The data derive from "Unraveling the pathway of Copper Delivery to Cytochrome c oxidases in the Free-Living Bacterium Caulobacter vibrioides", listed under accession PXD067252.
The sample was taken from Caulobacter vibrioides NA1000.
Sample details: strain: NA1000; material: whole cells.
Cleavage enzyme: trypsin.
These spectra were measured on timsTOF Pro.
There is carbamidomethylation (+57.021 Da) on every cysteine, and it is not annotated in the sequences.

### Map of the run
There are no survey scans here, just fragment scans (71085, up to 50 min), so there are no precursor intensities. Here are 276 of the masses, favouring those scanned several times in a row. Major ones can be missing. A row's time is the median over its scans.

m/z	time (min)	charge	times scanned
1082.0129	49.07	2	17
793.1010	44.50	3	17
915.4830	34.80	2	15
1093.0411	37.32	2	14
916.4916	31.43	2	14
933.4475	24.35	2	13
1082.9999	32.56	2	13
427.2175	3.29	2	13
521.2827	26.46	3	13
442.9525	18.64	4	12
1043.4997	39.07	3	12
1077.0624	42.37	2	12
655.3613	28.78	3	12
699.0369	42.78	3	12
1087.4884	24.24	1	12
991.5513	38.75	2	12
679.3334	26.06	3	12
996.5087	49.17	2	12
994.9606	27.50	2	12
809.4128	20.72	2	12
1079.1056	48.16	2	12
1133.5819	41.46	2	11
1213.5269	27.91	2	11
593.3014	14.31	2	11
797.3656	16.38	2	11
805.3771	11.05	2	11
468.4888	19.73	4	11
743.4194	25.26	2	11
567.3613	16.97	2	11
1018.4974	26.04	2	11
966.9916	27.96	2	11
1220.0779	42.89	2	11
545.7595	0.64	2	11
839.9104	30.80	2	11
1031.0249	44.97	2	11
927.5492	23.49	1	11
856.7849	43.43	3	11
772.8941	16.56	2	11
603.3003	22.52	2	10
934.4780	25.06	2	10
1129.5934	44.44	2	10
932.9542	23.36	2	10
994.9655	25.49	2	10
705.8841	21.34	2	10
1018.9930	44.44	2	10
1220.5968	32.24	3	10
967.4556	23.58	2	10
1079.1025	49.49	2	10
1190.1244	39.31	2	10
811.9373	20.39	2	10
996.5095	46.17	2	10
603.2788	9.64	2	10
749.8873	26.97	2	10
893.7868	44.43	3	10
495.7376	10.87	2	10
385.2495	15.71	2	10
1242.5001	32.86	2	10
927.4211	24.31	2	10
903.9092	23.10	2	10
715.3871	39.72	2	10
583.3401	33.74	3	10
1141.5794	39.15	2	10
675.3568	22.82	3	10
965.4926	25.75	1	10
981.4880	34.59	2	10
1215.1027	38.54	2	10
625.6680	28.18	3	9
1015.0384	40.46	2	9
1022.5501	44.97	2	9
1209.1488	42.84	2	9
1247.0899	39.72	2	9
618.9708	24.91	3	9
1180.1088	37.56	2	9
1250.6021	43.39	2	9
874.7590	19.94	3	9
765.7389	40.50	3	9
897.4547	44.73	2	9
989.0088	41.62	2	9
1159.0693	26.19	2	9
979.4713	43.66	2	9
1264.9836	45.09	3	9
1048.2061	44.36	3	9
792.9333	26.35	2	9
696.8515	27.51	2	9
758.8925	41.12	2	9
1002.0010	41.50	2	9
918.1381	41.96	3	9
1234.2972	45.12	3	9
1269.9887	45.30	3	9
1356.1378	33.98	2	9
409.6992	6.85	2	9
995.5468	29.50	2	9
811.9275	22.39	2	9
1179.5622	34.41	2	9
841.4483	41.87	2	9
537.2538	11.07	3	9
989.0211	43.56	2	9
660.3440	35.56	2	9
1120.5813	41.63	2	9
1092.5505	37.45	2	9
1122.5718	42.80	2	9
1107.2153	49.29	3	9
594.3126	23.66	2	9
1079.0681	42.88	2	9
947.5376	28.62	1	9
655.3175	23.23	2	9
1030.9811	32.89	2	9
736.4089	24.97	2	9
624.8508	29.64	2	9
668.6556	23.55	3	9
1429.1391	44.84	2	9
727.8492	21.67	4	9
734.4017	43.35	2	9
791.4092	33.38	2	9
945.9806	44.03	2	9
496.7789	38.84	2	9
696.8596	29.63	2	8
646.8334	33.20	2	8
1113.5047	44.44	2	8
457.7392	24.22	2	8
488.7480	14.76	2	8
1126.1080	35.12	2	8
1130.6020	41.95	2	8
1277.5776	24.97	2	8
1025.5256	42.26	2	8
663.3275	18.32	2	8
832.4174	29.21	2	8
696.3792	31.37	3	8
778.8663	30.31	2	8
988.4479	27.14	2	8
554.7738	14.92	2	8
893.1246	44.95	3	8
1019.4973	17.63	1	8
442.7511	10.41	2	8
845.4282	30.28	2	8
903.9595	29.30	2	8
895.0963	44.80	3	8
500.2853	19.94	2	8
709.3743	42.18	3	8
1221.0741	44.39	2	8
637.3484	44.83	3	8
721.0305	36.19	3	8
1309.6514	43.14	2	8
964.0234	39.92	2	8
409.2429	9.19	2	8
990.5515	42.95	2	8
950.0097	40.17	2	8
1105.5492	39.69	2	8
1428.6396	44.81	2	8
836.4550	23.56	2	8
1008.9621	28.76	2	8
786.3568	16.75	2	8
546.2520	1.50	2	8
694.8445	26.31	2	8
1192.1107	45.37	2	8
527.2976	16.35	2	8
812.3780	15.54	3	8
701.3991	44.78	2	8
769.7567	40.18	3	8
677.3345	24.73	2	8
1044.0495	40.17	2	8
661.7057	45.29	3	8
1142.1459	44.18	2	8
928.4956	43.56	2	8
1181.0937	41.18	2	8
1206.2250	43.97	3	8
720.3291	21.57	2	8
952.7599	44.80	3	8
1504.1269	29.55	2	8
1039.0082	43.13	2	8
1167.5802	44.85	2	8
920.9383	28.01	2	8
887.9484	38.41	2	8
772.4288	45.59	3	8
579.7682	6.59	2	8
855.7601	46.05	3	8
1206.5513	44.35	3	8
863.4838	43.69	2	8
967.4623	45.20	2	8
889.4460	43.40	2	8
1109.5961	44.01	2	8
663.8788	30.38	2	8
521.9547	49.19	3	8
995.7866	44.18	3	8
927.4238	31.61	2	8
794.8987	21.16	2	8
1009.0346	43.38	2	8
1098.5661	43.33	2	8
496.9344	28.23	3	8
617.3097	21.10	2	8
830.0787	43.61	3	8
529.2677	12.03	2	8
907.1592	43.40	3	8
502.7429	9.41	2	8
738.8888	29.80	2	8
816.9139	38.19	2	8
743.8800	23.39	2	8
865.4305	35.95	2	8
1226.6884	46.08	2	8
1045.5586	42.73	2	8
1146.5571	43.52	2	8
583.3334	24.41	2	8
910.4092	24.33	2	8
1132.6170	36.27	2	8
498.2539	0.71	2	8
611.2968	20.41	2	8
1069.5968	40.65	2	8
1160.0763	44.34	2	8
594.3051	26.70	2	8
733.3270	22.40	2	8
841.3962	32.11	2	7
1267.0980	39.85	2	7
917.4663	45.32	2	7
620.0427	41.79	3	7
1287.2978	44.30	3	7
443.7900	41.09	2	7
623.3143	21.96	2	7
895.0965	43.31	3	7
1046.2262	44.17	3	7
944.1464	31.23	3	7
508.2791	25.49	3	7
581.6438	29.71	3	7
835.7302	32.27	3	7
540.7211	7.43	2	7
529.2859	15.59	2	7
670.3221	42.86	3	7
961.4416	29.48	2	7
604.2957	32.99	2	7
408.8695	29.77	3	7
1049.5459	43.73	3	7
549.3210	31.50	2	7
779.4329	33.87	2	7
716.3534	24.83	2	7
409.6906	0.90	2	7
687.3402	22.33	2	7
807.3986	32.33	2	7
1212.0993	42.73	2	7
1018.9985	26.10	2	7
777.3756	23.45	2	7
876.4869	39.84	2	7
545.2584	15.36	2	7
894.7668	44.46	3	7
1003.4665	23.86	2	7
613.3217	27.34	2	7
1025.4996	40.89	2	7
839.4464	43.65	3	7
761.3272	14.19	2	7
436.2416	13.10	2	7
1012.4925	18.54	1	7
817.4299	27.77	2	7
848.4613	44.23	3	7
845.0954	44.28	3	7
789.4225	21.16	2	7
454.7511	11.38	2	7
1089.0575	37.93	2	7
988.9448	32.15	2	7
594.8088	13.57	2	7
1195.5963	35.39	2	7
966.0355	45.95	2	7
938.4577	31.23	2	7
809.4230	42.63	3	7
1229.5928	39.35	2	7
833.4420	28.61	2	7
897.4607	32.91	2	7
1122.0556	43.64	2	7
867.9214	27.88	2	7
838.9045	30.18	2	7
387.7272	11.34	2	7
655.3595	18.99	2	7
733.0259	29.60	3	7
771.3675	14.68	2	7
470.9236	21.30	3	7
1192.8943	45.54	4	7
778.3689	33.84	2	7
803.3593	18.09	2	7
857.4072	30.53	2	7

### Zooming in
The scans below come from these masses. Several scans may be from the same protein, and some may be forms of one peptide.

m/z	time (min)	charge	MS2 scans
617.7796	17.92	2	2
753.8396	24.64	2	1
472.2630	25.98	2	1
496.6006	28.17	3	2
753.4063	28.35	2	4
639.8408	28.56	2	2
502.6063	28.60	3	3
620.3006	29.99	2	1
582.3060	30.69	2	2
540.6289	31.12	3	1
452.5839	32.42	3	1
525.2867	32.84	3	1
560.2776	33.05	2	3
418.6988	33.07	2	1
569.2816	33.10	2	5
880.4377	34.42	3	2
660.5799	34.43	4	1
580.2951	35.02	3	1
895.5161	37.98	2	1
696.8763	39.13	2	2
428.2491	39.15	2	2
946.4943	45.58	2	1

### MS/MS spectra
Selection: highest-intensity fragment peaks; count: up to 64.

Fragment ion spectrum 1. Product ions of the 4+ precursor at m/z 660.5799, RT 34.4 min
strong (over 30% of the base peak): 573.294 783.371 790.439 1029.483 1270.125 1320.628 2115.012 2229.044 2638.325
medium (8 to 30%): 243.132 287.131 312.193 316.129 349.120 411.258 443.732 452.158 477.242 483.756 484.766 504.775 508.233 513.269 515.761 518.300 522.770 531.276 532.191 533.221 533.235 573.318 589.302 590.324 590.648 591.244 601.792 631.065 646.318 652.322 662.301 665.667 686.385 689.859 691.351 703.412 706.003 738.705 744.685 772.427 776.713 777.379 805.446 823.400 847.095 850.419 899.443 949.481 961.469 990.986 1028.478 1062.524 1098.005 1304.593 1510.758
ID: TPIVNGCEFRPGLAVSSAHIDNER (confidence 90%)
Fragment ions:
m/z 533.235: y4
m/z 646.318: y5
m/z 783.371: y6
m/z 1028.478: y9
m/z 949.481: y17²⁺
m/z 2115.012: y19
m/z 2229.044: y20
m/z 776.713: y21³⁺
m/z 312.193: b3
m/z 411.258: b4

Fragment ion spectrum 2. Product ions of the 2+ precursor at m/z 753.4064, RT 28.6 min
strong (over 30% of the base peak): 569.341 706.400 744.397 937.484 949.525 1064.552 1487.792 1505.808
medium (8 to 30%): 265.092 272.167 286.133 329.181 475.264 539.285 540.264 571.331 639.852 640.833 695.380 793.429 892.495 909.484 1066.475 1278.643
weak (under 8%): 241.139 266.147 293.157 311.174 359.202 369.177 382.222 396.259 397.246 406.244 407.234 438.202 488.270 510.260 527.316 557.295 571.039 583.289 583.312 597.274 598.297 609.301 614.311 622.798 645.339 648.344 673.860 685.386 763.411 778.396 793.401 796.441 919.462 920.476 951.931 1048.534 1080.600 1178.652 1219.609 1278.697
ID: QVTIDGVSHPLSPR (confidence 99%)
Fragment ions:
m/z 272.167: y2
m/z 359.202: y3
m/z 569.341: y5
m/z 706.400: y6
m/z 793.429: y7
m/z 892.495: y8
m/z 949.525: y9
m/z 475.264: y9²⁺
m/z 1064.552: y10
m/z 1278.697: y12
m/z 639.852: y12²⁺
m/z 329.181: b3
m/z 557.295: b5
m/z 614.311: b6
m/z 937.484: b9
m/z 311.174: b3-H2O
m/z 539.285: b5-H2O
m/z 540.264: b5-NH3
m/z 695.380: b7-H2O
m/z 919.462: b9-H2O
m/z 609.301: b12-NH3²⁺
m/z 909.484: a9
m/z 744.397: prec-H2O²⁺
m/z 1505.808: prec

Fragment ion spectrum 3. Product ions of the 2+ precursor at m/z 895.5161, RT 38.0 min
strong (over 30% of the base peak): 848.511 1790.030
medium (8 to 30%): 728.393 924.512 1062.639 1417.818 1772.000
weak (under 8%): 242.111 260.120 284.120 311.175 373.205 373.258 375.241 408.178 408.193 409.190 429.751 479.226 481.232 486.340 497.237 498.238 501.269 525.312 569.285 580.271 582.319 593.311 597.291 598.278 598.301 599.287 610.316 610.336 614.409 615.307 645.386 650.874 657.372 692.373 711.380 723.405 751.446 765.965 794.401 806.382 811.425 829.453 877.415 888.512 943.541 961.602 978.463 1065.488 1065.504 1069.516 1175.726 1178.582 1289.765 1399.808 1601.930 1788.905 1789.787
ID: STALQNITLPHQLVVR (confidence 99%)
Fragment ions:
m/z 373.258: y3
m/z 486.340: y4
m/z 614.409: y5
m/z 751.446: y6
m/z 848.511: y7
m/z 961.602: y8
m/z 1062.639: y9
m/z 1175.726: y10
m/z 1289.765: y11
m/z 645.386: y11²⁺
m/z 1417.818: y12
m/z 765.965: y13²⁺
m/z 1601.930: y14
m/z 260.120: b3
m/z 373.205: b4
m/z 501.269: b5
m/z 615.307: b6
m/z 728.393: b7
m/z 829.453: b8
m/z 1399.808: y12-H2O
m/z 242.111: b3-H2O
m/z 597.291: b6-H2O
m/z 598.278: b6-NH3
m/z 711.380: b7-NH3
m/z 811.425: b8-H2O
m/z 924.512: b9-H2O
m/z 1790.030: prec

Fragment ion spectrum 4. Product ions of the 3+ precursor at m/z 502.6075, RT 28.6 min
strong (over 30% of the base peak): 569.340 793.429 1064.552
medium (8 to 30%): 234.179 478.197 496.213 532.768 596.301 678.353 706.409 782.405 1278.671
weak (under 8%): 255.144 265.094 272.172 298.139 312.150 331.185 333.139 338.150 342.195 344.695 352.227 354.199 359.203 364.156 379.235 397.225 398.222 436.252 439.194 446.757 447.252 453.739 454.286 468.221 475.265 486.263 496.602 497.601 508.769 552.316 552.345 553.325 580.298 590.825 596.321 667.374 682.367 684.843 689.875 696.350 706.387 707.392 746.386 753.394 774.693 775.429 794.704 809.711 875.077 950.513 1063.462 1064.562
The same neutral mass as scan 2, in a different charge state and at about the same time. Shared peaks include scan 2's y2, y3, y5, y6, y7, y9²⁺, y10 and y12.
ID: QVTIDGVSHPLSPR (confidence 99%)
Fragment ions:
m/z 272.172: y2
m/z 359.203: y3
m/z 569.340: y5
m/z 706.409: y6
m/z 793.429: y7
m/z 397.225: y7²⁺
m/z 446.757: y8²⁺
m/z 475.265: y9²⁺
m/z 1064.552: y10
m/z 532.768: y10²⁺
m/z 1278.671: y12
m/z 255.144: y2-NH3
m/z 454.286: y4-H2O
m/z 552.316: y5-NH3
m/z 344.695: y6-H2O²⁺
m/z 775.429: y7-H2O
m/z 312.150: b3-NH3
m/z 596.301: b6-H2O
m/z 696.350: b7-NH3
m/z 782.405: b8-H2O
m/z 508.769: b10-H2O²⁺
m/z 496.602: prec-H2O³⁺

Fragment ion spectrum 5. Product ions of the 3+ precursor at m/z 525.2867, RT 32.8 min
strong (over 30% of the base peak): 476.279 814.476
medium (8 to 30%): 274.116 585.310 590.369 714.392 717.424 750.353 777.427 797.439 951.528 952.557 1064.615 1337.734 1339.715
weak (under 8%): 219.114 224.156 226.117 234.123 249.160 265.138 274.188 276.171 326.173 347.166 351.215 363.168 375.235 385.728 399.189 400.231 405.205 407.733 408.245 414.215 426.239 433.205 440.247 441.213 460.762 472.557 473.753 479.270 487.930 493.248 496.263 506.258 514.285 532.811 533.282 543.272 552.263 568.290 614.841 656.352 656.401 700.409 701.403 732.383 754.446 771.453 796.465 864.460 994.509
ID: FAQYLHPQLTTVR (confidence 99%)
Fragment ions:
m/z 274.188: y2
m/z 375.235: y3
m/z 476.279: y4
m/z 717.424: y6
m/z 814.476: y7
m/z 951.528: y8
m/z 1064.615: y9
m/z 532.811: y9²⁺
m/z 219.114: b2
m/z 347.166: b3
m/z 493.248: b8²⁺
m/z 700.409: y6-NH3
m/z 796.465: y7-H2O
m/z 797.439: y7-NH3
m/z 1337.734: y11-H2O
m/z 226.117: internal PQ
m/z 363.168: internal AQY
m/z 414.215: internal YLH
m/z 440.247: internal PQLT

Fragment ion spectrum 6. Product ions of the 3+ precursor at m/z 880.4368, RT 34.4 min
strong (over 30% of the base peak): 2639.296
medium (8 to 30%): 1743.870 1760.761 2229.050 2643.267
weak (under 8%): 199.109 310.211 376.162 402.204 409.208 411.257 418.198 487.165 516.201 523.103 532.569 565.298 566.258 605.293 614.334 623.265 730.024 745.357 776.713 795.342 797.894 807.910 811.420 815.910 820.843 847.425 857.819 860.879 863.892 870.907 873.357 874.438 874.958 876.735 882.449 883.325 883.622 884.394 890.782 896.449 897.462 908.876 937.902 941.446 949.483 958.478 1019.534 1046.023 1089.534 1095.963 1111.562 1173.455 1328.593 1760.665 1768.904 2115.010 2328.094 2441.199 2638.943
Same neutral mass as scan 1, in a different charge state and at about the same time. Shared peaks include that scan's b4, y17²⁺, y19, y20 and y21³⁺.
ID: TPIVNGCEFRPGLAVSSAHIDNER (confidence 90%)
Fragment ions:
m/z 418.198: y3
m/z 941.446: y8
m/z 811.420: y15²⁺
m/z 1768.904: y16
m/z 949.483: y17²⁺
m/z 2115.010: y19
m/z 2229.050: y20
m/z 2328.094: y21
m/z 776.713: y21³⁺
m/z 2441.199: y22
m/z 199.109: b2
m/z 411.257: b4
m/z 1111.562: b21²⁺
m/z 516.201: y4-NH3
m/z 565.298: b6-NH3
m/z 797.894: b15-NH3²⁺
m/z 874.438: prec-H2O³⁺
m/z 2639.296: prec
m/z 310.211: internal PIV

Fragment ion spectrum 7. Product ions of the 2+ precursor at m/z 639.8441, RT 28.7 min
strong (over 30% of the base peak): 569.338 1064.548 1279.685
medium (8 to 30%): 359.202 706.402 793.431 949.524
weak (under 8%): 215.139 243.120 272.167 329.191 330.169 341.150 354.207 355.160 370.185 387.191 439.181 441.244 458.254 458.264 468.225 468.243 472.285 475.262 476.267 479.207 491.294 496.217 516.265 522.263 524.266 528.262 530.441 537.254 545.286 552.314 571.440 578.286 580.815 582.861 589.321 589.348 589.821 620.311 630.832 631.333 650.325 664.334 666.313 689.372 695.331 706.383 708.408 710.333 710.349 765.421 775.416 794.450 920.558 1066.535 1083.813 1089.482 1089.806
Against scan 2, this peptide measures about 227.12 Da lighter. Shared peaks include that scan's y2, y3, y5, y6, y7, y9, y9²⁺ and y10. Shifted by that mass: scan 2's b5 to 330.169 (b3 here), b6 to 387.191 (b4 here), b9 to 710.349 (b7 here).
ID: TIDGVSHPLSPR (confidence 99%)
Fragment ions:
m/z 272.167: y2
m/z 359.202: y3
m/z 472.285: y4
m/z 569.338: y5
m/z 706.402: y6
m/z 793.431: y7
m/z 949.524: y9
m/z 475.262: y9²⁺
m/z 1064.548: y10
m/z 589.321: y11²⁺
m/z 215.139: b2
m/z 330.169: b3
m/z 387.191: b4
m/z 710.349: b7
m/z 552.314: y5-NH3
m/z 689.372: y6-NH3
m/z 775.416: y7-H2O
m/z 524.266: y10-NH3²⁺
m/z 580.815: y11-NH3²⁺
m/z 468.243: b5-H2O
m/z 630.832: prec-H2O²⁺
m/z 631.333: prec-NH3²⁺

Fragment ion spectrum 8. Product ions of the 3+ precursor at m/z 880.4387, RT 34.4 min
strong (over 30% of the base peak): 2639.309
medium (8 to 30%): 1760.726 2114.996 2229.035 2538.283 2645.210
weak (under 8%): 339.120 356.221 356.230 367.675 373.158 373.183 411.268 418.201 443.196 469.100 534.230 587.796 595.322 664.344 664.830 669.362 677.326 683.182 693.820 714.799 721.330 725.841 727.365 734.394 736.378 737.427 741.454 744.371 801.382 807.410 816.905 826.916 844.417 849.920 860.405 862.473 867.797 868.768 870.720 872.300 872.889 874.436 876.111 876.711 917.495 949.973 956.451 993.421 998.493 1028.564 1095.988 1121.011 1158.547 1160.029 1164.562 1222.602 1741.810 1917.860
Same neutral mass as scan 1, at another charge and at about the same time. The peaks in common include scan 1's b4, y19 and y20.
ID: TPIVNGCEFRPGLAVSSAHIDNER (confidence 90%)
Fragment ions:
m/z 418.201: y3
m/z 2114.996: y19
m/z 2229.035: y20
m/z 1164.562: y21²⁺
m/z 2538.283: y23
m/z 411.268: b4
m/z 587.796: b10²⁺
m/z 664.830: b12²⁺
m/z 849.920: b16²⁺
m/z 874.436: prec-H2O³⁺
m/z 2639.309: prec

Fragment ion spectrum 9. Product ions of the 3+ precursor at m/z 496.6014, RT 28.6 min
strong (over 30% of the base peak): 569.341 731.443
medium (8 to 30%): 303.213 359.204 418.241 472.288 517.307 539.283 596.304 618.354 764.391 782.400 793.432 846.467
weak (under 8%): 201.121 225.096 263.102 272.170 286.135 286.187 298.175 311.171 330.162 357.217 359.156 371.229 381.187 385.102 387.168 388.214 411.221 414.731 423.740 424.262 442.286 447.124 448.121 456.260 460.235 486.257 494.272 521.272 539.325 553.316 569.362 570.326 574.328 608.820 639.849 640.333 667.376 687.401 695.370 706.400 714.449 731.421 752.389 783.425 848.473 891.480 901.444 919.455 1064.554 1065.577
Against scan 2, this peptide measures about 18.02 Da lighter. Recurring here: scan 2's y2, y3, y5, y6, y7 and y10. Moved by the same mass: scan 2's b3 to 311.171, b5 to 539.283, b6 to 596.304, b9 to 919.455.
ID: QVT(-h2o)IDGVSHPLSPR (confidence 60%)
Fragment ions:
m/z 272.170: y2
m/z 359.204: y3
m/z 472.288: y4
m/z 569.341: y5
m/z 706.400: y6
m/z 793.432: y7
m/z 1064.554: y10
m/z 311.171: b3
m/z 539.283: b5
m/z 596.304: b6
m/z 695.370: b7
m/z 782.400: b8
m/z 919.455: b9
m/z 460.235: b9²⁺
m/z 608.820: b12²⁺
m/z 388.214: y7-H2O²⁺
m/z 521.272: b5-H2O
m/z 764.391: b8-H2O
m/z 667.376: a7
m/z 225.096: internal SH
m/z 298.175: internal PLS
m/z 359.156: internal DGVS
m/z 381.187: internal GVSH
m/z 411.221: internal VT(-h2o)ID

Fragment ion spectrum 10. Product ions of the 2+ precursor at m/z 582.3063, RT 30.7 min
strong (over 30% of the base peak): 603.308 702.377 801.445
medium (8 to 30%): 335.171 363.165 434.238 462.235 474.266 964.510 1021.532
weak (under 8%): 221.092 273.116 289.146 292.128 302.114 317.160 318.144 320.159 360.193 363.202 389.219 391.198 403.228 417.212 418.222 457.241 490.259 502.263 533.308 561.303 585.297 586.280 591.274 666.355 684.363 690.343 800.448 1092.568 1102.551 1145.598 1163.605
ID: AAGYVVEAIDR (confidence 99%)
Fragment ions:
m/z 403.228: y3
m/z 474.266: y4
m/z 603.308: y5
m/z 702.377: y6
m/z 801.445: y7
m/z 964.510: y8
m/z 1021.532: y9
m/z 1092.568: y10
m/z 363.165: b4
m/z 462.235: b5
m/z 561.303: b6
m/z 690.343: b7
m/z 273.116: y2-NH3
m/z 457.241: y4-NH3
m/z 585.297: y5-H2O
m/z 586.280: y5-NH3
m/z 684.363: y6-H2O
m/z 502.263: y9-H2O²⁺
m/z 335.171: a4
m/z 434.238: a5
m/z 533.308: a6
m/z 1163.605: prec
m/z 221.092: internal GY
m/z 292.128: internal AGY
m/z 320.159: internal GYV
m/z 391.198: internal AGYV

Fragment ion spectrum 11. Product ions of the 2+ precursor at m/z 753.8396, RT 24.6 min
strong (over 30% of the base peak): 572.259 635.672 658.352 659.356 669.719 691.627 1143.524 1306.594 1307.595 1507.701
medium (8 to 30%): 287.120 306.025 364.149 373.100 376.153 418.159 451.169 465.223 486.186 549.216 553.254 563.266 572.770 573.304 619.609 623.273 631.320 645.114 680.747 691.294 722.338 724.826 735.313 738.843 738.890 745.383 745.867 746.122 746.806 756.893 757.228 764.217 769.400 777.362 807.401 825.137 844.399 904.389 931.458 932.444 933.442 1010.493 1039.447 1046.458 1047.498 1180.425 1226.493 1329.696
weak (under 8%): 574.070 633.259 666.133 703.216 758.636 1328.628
ID: AEYPDGSEPELSGR (confidence 90%)
Fragment ions:
m/z 658.352: y6
m/z 931.458: y9
m/z 1046.458: y10
m/z 1143.524: y11
m/z 572.259: y11²⁺
m/z 1306.594: y12
m/z 364.149: b3
m/z 633.259: b6
m/z 563.266: y11-H2O²⁺
m/z 376.153: internal YPD
m/z 486.186: internal PDGSE
m/z 1307.595: y12 isotope

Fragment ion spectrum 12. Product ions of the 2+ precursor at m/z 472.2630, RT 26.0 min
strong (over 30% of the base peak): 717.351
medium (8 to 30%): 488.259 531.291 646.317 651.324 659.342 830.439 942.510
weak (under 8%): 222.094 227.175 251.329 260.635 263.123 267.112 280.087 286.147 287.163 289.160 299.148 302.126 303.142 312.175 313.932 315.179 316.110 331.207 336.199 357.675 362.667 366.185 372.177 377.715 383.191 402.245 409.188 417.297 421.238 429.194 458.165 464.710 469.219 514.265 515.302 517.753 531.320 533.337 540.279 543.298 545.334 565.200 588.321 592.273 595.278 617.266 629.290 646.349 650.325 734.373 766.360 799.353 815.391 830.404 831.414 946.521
ID: LLADEINR (confidence 99%)
Fragment ions:
m/z 289.160: y2
m/z 402.245: y3
m/z 531.291: y4
m/z 646.317: y5
m/z 717.351: y6
m/z 830.439: y7
m/z 227.175: b2
m/z 514.265: y4-NH3
m/z 629.290: y5-NH3

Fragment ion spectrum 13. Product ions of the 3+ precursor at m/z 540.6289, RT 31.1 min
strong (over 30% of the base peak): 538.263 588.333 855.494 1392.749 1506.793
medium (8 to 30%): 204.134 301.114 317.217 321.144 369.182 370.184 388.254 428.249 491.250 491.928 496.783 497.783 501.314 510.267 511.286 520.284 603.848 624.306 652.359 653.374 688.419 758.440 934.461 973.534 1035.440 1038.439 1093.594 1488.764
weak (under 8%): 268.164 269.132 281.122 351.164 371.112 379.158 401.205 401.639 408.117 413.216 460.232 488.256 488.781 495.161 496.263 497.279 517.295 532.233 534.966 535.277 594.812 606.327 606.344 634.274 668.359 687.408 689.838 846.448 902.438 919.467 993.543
ID: LNGELTHPAVAEALGK (confidence 99%)
Fragment ions:
m/z 204.134: y2
m/z 317.217: y3
m/z 388.254: y4
m/z 517.295: y5
m/z 588.333: y6
m/z 687.408: y7
m/z 758.440: y8
m/z 855.494: y9
m/z 428.249: y9²⁺
m/z 496.783: y10²⁺
m/z 1093.594: y11
m/z 603.848: y12²⁺
m/z 668.359: y13²⁺
m/z 1392.749: y14
m/z 1506.793: y15
m/z 1488.764: y15-H2O
m/z 268.164: internal PAV
m/z 301.114: internal NGE
m/z 401.205: internal GELT

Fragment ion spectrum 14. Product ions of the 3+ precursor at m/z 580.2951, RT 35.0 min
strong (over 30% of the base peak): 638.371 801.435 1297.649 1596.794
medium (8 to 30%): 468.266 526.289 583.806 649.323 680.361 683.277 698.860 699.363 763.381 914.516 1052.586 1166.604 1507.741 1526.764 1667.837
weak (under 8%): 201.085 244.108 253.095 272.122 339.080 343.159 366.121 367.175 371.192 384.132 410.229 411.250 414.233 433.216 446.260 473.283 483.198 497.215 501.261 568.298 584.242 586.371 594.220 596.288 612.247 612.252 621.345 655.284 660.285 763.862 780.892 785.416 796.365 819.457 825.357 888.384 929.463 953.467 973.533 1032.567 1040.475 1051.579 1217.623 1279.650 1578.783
ID: AAAEVMDHLYGLGHVR (confidence 99%)
Fragment ions:
m/z 411.250: y3
m/z 468.266: y4
m/z 638.371: y6
m/z 801.435: y7
m/z 914.516: y8
m/z 1051.579: y9
m/z 526.289: y9²⁺
m/z 1166.604: y10
m/z 583.806: y10²⁺
m/z 1297.649: y11
m/z 649.323: y11²⁺
m/z 698.860: y12²⁺
m/z 763.381: y13²⁺
m/z 1596.794: y14
m/z 1667.837: y15
m/z 343.159: b4
m/z 825.357: b8
m/z 621.345: y6-NH3
m/z 1507.741: y13-H2O
m/z 1578.783: y14-H2O
m/z 201.085: internal AE
m/z 272.122: internal AAE
m/z 371.192: internal AAEV
m/z 384.132: internal MDH
m/z 483.198: internal VMDH
m/z 497.215: internal MDHL
m/z 699.363: y12²⁺ isotope
m/z 1052.586: y9 isotope

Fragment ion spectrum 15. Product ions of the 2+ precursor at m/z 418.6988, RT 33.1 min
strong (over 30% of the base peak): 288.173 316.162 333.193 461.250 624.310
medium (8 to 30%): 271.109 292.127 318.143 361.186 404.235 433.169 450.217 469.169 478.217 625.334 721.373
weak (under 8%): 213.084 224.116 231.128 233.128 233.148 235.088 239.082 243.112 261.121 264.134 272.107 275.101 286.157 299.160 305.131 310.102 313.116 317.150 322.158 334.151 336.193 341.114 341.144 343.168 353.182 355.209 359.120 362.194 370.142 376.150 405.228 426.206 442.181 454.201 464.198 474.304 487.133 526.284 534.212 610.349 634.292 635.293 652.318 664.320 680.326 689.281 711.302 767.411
ID: DPYGAWK (confidence 90%)
Fragment ions:
m/z 333.193: y2
m/z 404.235: y3
m/z 461.250: y4
m/z 231.128: y4²⁺
m/z 624.310: y5
m/z 721.373: y6
m/z 361.186: y6²⁺
m/z 213.084: b2
m/z 376.150: b3
m/z 433.169: b4
m/z 316.162: y2-NH3
m/z 233.128: internal PY-CO
m/z 261.121: internal PY
m/z 292.127: internal YGA
m/z 318.143: internal PYG

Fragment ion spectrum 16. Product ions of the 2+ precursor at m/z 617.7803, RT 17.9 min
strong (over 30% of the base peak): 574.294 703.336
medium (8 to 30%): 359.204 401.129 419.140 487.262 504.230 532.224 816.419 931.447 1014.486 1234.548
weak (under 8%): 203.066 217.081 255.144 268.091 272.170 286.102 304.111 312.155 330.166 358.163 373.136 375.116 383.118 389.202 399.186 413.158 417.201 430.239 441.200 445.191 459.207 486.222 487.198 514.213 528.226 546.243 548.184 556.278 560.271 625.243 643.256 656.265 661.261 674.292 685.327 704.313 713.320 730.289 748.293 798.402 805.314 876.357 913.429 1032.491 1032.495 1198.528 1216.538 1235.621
ID: DSTDIESGASPR (confidence 99%)
Fragment ions:
m/z 272.170: y2
m/z 359.204: y3
m/z 430.239: y4
m/z 487.262: y5
m/z 574.294: y6
m/z 703.336: y7
m/z 816.419: y8
m/z 931.447: y9
m/z 1032.495: y10
m/z 560.271: y11²⁺
m/z 203.066: b2
m/z 304.111: b3
m/z 419.140: b4
m/z 532.224: b5
m/z 661.261: b6
m/z 748.293: b7
m/z 805.314: b8
m/z 876.357: b9
m/z 255.144: y2-NH3
m/z 556.278: y6-H2O
m/z 685.327: y7-H2O
m/z 798.402: y8-H2O
m/z 913.429: y9-H2O
m/z 1014.486: y10-H2O
m/z 286.102: b3-H2O
m/z 401.129: b4-H2O
m/z 514.213: b5-H2O
m/z 643.256: b6-H2O
m/z 730.289: b7-H2O
m/z 504.230: a5
m/z 1234.548: prec
m/z 217.081: internal TD
m/z 312.155: internal TDI-H2O
m/z 330.166: internal TDI
m/z 358.163: internal DIE
m/z 445.191: internal DIES
m/z 459.207: internal TDIE

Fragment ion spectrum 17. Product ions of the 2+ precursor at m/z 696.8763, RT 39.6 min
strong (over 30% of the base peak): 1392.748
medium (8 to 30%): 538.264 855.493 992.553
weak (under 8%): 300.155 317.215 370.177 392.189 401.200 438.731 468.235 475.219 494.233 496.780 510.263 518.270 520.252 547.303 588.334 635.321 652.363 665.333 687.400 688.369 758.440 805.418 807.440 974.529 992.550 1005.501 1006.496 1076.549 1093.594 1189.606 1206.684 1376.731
Relative to scan 13, this peptide measures about 227.13 Da lighter. Shared peaks include scan 13's y3, y6, y7, y8, y9, y10²⁺ and y11.
ID: GELTHPAVAEALGK (confidence 99%)
Fragment ions:
m/z 317.215: y3
m/z 588.334: y6
m/z 687.400: y7
m/z 758.440: y8
m/z 855.493: y9
m/z 992.553: y10
m/z 496.780: y10²⁺
m/z 1093.594: y11
m/z 547.303: y11²⁺
m/z 1206.684: y12
m/z 300.155: b3
m/z 401.200: b4
m/z 538.264: b5
m/z 635.321: b6
m/z 805.418: b8
m/z 438.731: b9²⁺
m/z 1005.501: b10
m/z 1076.549: b11
m/z 1189.606: b12
m/z 974.529: y10-H2O
m/z 520.252: b5-H2O
m/z 510.263: a5
m/z 688.369: prec-NH3²⁺
m/z 1392.748: prec
m/z 1006.496: b10 isotope

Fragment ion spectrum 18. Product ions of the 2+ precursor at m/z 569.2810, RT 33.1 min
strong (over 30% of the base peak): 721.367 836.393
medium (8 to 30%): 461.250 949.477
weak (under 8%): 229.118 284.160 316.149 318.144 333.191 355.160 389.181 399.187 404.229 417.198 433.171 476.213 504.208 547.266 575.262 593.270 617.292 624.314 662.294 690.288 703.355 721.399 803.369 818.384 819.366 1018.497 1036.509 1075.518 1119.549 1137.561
Compared with scan 15, this peptide measures about 301.16 Da heavier. The peaks in common include that scan's y2, y3, y4, y5 and y6.
ID: TSIDPYGAWK (confidence 99%)
Fragment ions:
m/z 333.191: y2
m/z 404.229: y3
m/z 461.250: y4
m/z 624.314: y5
m/z 721.367: y6
m/z 836.393: y7
m/z 949.477: y8
m/z 1036.509: y9
m/z 417.198: b4
m/z 818.384: y7-H2O
m/z 819.366: y7-NH3
m/z 1018.497: y9-H2O
m/z 284.160: b3-H2O
m/z 399.187: b4-H2O
m/z 1137.561: prec
m/z 229.118: internal ID
m/z 316.149: internal SID
m/z 318.144: internal PYG
m/z 389.181: internal PYGA
m/z 433.171: internal DPYG
m/z 575.262: internal PYGAW

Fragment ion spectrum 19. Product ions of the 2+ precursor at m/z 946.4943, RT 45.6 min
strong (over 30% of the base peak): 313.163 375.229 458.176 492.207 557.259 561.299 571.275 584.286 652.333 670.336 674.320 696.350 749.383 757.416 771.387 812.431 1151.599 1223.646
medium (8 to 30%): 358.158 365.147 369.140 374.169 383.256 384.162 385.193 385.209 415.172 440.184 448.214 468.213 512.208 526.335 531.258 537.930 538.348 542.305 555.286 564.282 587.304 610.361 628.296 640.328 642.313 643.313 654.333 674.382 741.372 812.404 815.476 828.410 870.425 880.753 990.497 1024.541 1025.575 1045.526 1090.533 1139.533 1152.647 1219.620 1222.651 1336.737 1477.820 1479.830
ID: GVEEAALAAGYSVLLGDTR (confidence 90%)
Fragment ions:
m/z 448.214: y4
m/z 561.299: y5
m/z 674.382: y6
m/z 1151.599: y11
m/z 1222.651: y12
m/z 1477.820: y15
m/z 557.259: b6
m/z 670.336: b7
m/z 741.372: b8
m/z 812.404: b9
m/z 374.169: y3-NH3
m/z 468.213: b5-H2O
m/z 652.333: b7-H2O
m/z 358.158: internal VEE
m/z 385.209: internal EAAL

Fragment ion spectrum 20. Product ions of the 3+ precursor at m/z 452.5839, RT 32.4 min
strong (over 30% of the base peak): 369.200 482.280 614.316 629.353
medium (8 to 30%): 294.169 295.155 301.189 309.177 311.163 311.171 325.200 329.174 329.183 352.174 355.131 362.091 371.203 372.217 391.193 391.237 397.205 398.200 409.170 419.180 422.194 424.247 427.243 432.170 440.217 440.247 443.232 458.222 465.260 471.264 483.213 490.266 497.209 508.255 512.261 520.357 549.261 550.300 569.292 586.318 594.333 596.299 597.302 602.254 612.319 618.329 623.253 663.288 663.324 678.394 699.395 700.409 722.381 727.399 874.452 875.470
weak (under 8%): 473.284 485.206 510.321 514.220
ID: KEADGLIFLGHR (confidence 90%)
Fragment ions:
m/z 369.200: y3
m/z 482.280: y4
m/z 629.353: y5
m/z 329.183: b3
m/z 614.316: b6
m/z 727.399: b7
m/z 294.169: y2-H2O
m/z 295.155: y2-NH3
m/z 352.174: y3-NH3
m/z 465.260: y4-NH3
m/z 311.171: b3-H2O
m/z 596.299: b6-H2O
m/z 301.189: a3
m/z 586.318: a6

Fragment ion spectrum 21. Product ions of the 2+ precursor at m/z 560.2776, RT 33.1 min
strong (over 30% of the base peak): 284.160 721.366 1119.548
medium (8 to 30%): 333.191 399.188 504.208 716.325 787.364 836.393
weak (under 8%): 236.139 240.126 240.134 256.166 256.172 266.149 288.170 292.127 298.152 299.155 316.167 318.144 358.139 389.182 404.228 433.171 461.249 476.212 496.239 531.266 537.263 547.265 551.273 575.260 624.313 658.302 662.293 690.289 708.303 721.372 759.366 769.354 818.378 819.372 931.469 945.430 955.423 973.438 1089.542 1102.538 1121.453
ID: T(-h2o)SIDPYGAWK (confidence 50%); TS(-h2o)IDPYGAWK (confidence 35%)
The doubt is over which residue is modified.
Fragment ions, assuming the first:
m/z 333.191: y2
m/z 404.228: y3
m/z 461.249: y4
m/z 624.313: y5
m/z 721.366: y6
m/z 836.393: y7
m/z 284.160: b3
m/z 399.188: b4
m/z 496.239: b5
m/z 716.325: b7
m/z 787.364: b8
m/z 973.438: b9
m/z 316.167: y2-NH3
m/z 818.378: y7-H2O
m/z 819.372: y7-NH3
m/z 931.469: y8-H2O
m/z 266.149: b3-H2O
m/z 769.354: b8-H2O
m/z 955.423: b9-H2O
m/z 256.166: a3
m/z 759.366: a8
m/z 551.273: prec-H2O²⁺
m/z 1119.548: prec
m/z 292.127: internal YGA
m/z 318.144: internal PYG
m/z 389.182: internal PYGA
m/z 433.171: internal DPYG
m/z 575.260: internal PYGAW

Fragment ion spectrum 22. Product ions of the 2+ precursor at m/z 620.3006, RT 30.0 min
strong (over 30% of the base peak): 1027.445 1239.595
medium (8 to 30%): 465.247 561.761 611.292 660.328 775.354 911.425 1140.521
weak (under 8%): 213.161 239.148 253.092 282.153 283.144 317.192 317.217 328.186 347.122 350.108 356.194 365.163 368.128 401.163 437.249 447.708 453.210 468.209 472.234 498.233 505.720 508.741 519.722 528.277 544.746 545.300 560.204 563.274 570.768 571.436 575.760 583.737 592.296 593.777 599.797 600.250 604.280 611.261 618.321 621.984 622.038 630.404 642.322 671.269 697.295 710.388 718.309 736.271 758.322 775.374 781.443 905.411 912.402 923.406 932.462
ID: VLDHDDLDAAR (confidence 99%)
Fragment ions:
m/z 317.192: y3
m/z 545.300: y5
m/z 660.328: y6
m/z 775.354: y7
m/z 912.402: y8
m/z 1027.445: y9
m/z 1140.521: y10
m/z 570.768: y10²⁺
m/z 213.161: b2
m/z 328.186: b3
m/z 465.247: b4
m/z 923.406: b8
m/z 528.277: y5-NH3
m/z 642.322: y6-H2O
m/z 758.322: y7-NH3
m/z 447.708: y8-H2O²⁺
m/z 505.720: y9-NH3²⁺
m/z 561.761: y10-H2O²⁺
m/z 905.411: b8-H2O
m/z 453.210: b8-H2O²⁺
m/z 437.249: a4
m/z 611.292: prec-H2O²⁺
m/z 1239.595: prec
m/z 253.092: internal DH

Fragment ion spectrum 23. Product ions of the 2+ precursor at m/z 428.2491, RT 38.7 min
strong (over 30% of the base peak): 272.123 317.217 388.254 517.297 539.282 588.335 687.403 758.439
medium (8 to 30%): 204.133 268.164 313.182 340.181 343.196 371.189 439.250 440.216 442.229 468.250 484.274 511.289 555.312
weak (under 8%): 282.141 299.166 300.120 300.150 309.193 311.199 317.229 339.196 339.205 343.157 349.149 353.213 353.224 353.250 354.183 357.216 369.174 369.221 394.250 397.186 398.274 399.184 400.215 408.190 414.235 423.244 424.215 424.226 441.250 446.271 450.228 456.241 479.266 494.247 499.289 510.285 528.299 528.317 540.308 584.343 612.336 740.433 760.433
Relative to scan 17, the neutral mass is about 537.25 Da lighter. Recurring here: that scan's y3, y6, y7 and y8. Moved by the same mass: scan 17's b8 to 268.164 (b3 here), b10 to 468.250 (b5 here), b11 to 539.282 (b6 here).
ID: PAVAEALGK (confidence 99%)
Fragment ions:
m/z 204.133: y2
m/z 317.217: y3
m/z 388.254: y4
m/z 517.297: y5
m/z 588.335: y6
m/z 687.403: y7
m/z 758.439: y8
m/z 268.164: b3
m/z 339.205: b4
m/z 468.250: b5
m/z 539.282: b6
m/z 499.289: y5-H2O
m/z 740.433: y8-H2O
m/z 511.289: a6
m/z 272.123: internal AEA
m/z 371.189: internal AVAE

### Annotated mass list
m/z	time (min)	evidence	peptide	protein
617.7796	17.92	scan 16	DSTDIESGASPR	MoxR-like ATPase (A0A0H3C7C5)
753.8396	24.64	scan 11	AEYPDGSEPELSGR	DUF1330 domain-containing protein (A0A0H3C8Y6)
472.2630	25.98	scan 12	LLADEINR	MoxR-like ATPase (A0A0H3C7C5)
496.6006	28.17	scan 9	QVT(-h2o)IDGVSHPLSPR (uncertain)	MoxR-like ATPase (A0A0H3C7C5), if the peptide is right
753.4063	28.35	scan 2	QVTIDGVSHPLSPR	MoxR-like ATPase (A0A0H3C7C5)
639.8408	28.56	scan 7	TIDGVSHPLSPR	MoxR-like ATPase (A0A0H3C7C5)
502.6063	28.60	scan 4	QVTIDGVSHPLSPR	MoxR-like ATPase (A0A0H3C7C5)
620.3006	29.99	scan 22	VLDHDDLDAAR	YbjN domain-containing protein (A0A0H3C5S4)
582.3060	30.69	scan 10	AAGYVVEAIDR	YbjN domain-containing protein (A0A0H3C5S4)
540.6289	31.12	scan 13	LNGELTHPAVAEALGK	Alanine dehydrogenase (A0A0H3CC84)
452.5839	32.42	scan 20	KEADGLIFLGHR	LacI-family transcriptional regulator (A0A0H3CA26)
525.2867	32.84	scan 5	FAQYLHPQLTTVR	LacI-family transcriptional regulator (A0A0H3CA26)
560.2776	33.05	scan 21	T(-h2o)SIDPYGAWK (site uncertain)	Alanine dehydrogenase (A0A0H3CC84)
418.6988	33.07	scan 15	DPYGAWK	Alanine dehydrogenase (A0A0H3CC84)
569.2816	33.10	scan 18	TSIDPYGAWK	Alanine dehydrogenase (A0A0H3CC84)
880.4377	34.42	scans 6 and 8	TPIVNGCEFRPGLAVSSAHIDNER	LacI-family transcriptional regulator (A0A0H3CA26)
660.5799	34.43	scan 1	TPIVNGCEFRPGLAVSSAHIDNER	LacI-family transcriptional regulator (A0A0H3CA26)
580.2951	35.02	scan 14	AAAEVMDHLYGLGHVR	LacI-family transcriptional regulator (A0A0H3CA26)
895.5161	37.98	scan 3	STALQNITLPHQLVVR	LacI-family transcriptional regulator (A0A0H3CA26)
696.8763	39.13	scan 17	GELTHPAVAEALGK	Alanine dehydrogenase (A0A0H3CC84)
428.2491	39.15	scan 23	PAVAEALGK	Alanine dehydrogenase (A0A0H3CC84)
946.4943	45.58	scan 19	GVEEAALAAGYSVLLGDTR	LacI-family transcriptional regulator (A0A0H3CA26)

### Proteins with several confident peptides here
- Scans 1, 3, 5, 6, 8, 14, 19 and 20: 6 peptides of LacI-family transcriptional regulator (CCNA_01699, A0A0H3CA26). These scans cover residues 80-98, 114-125, 141-180, 278-290 and 312-327 of its 335 residues.
- Scans 2, 4, 7, 12 and 16: 4 peptides of MoxR-like ATPase (CCNA_00601, A0A0H3C7C5). These scans cover residues 110-117, 134-147 and 246-257 of its 323 residues. Scan 9 may belong here too.
- Scans 10 and 22: 2 peptides of YbjN domain-containing protein (CCNA_00867, A0A0H3C5S4). These scans cover residues 24-34 and 63-73 of its 162 residues.
- Scans 13, 15, 17, 18, 21 and 23: 5 peptides of Alanine dehydrogenase (CCNA_03689, A0A0H3CC84). These scans cover residues 345-370 of its 370 residues.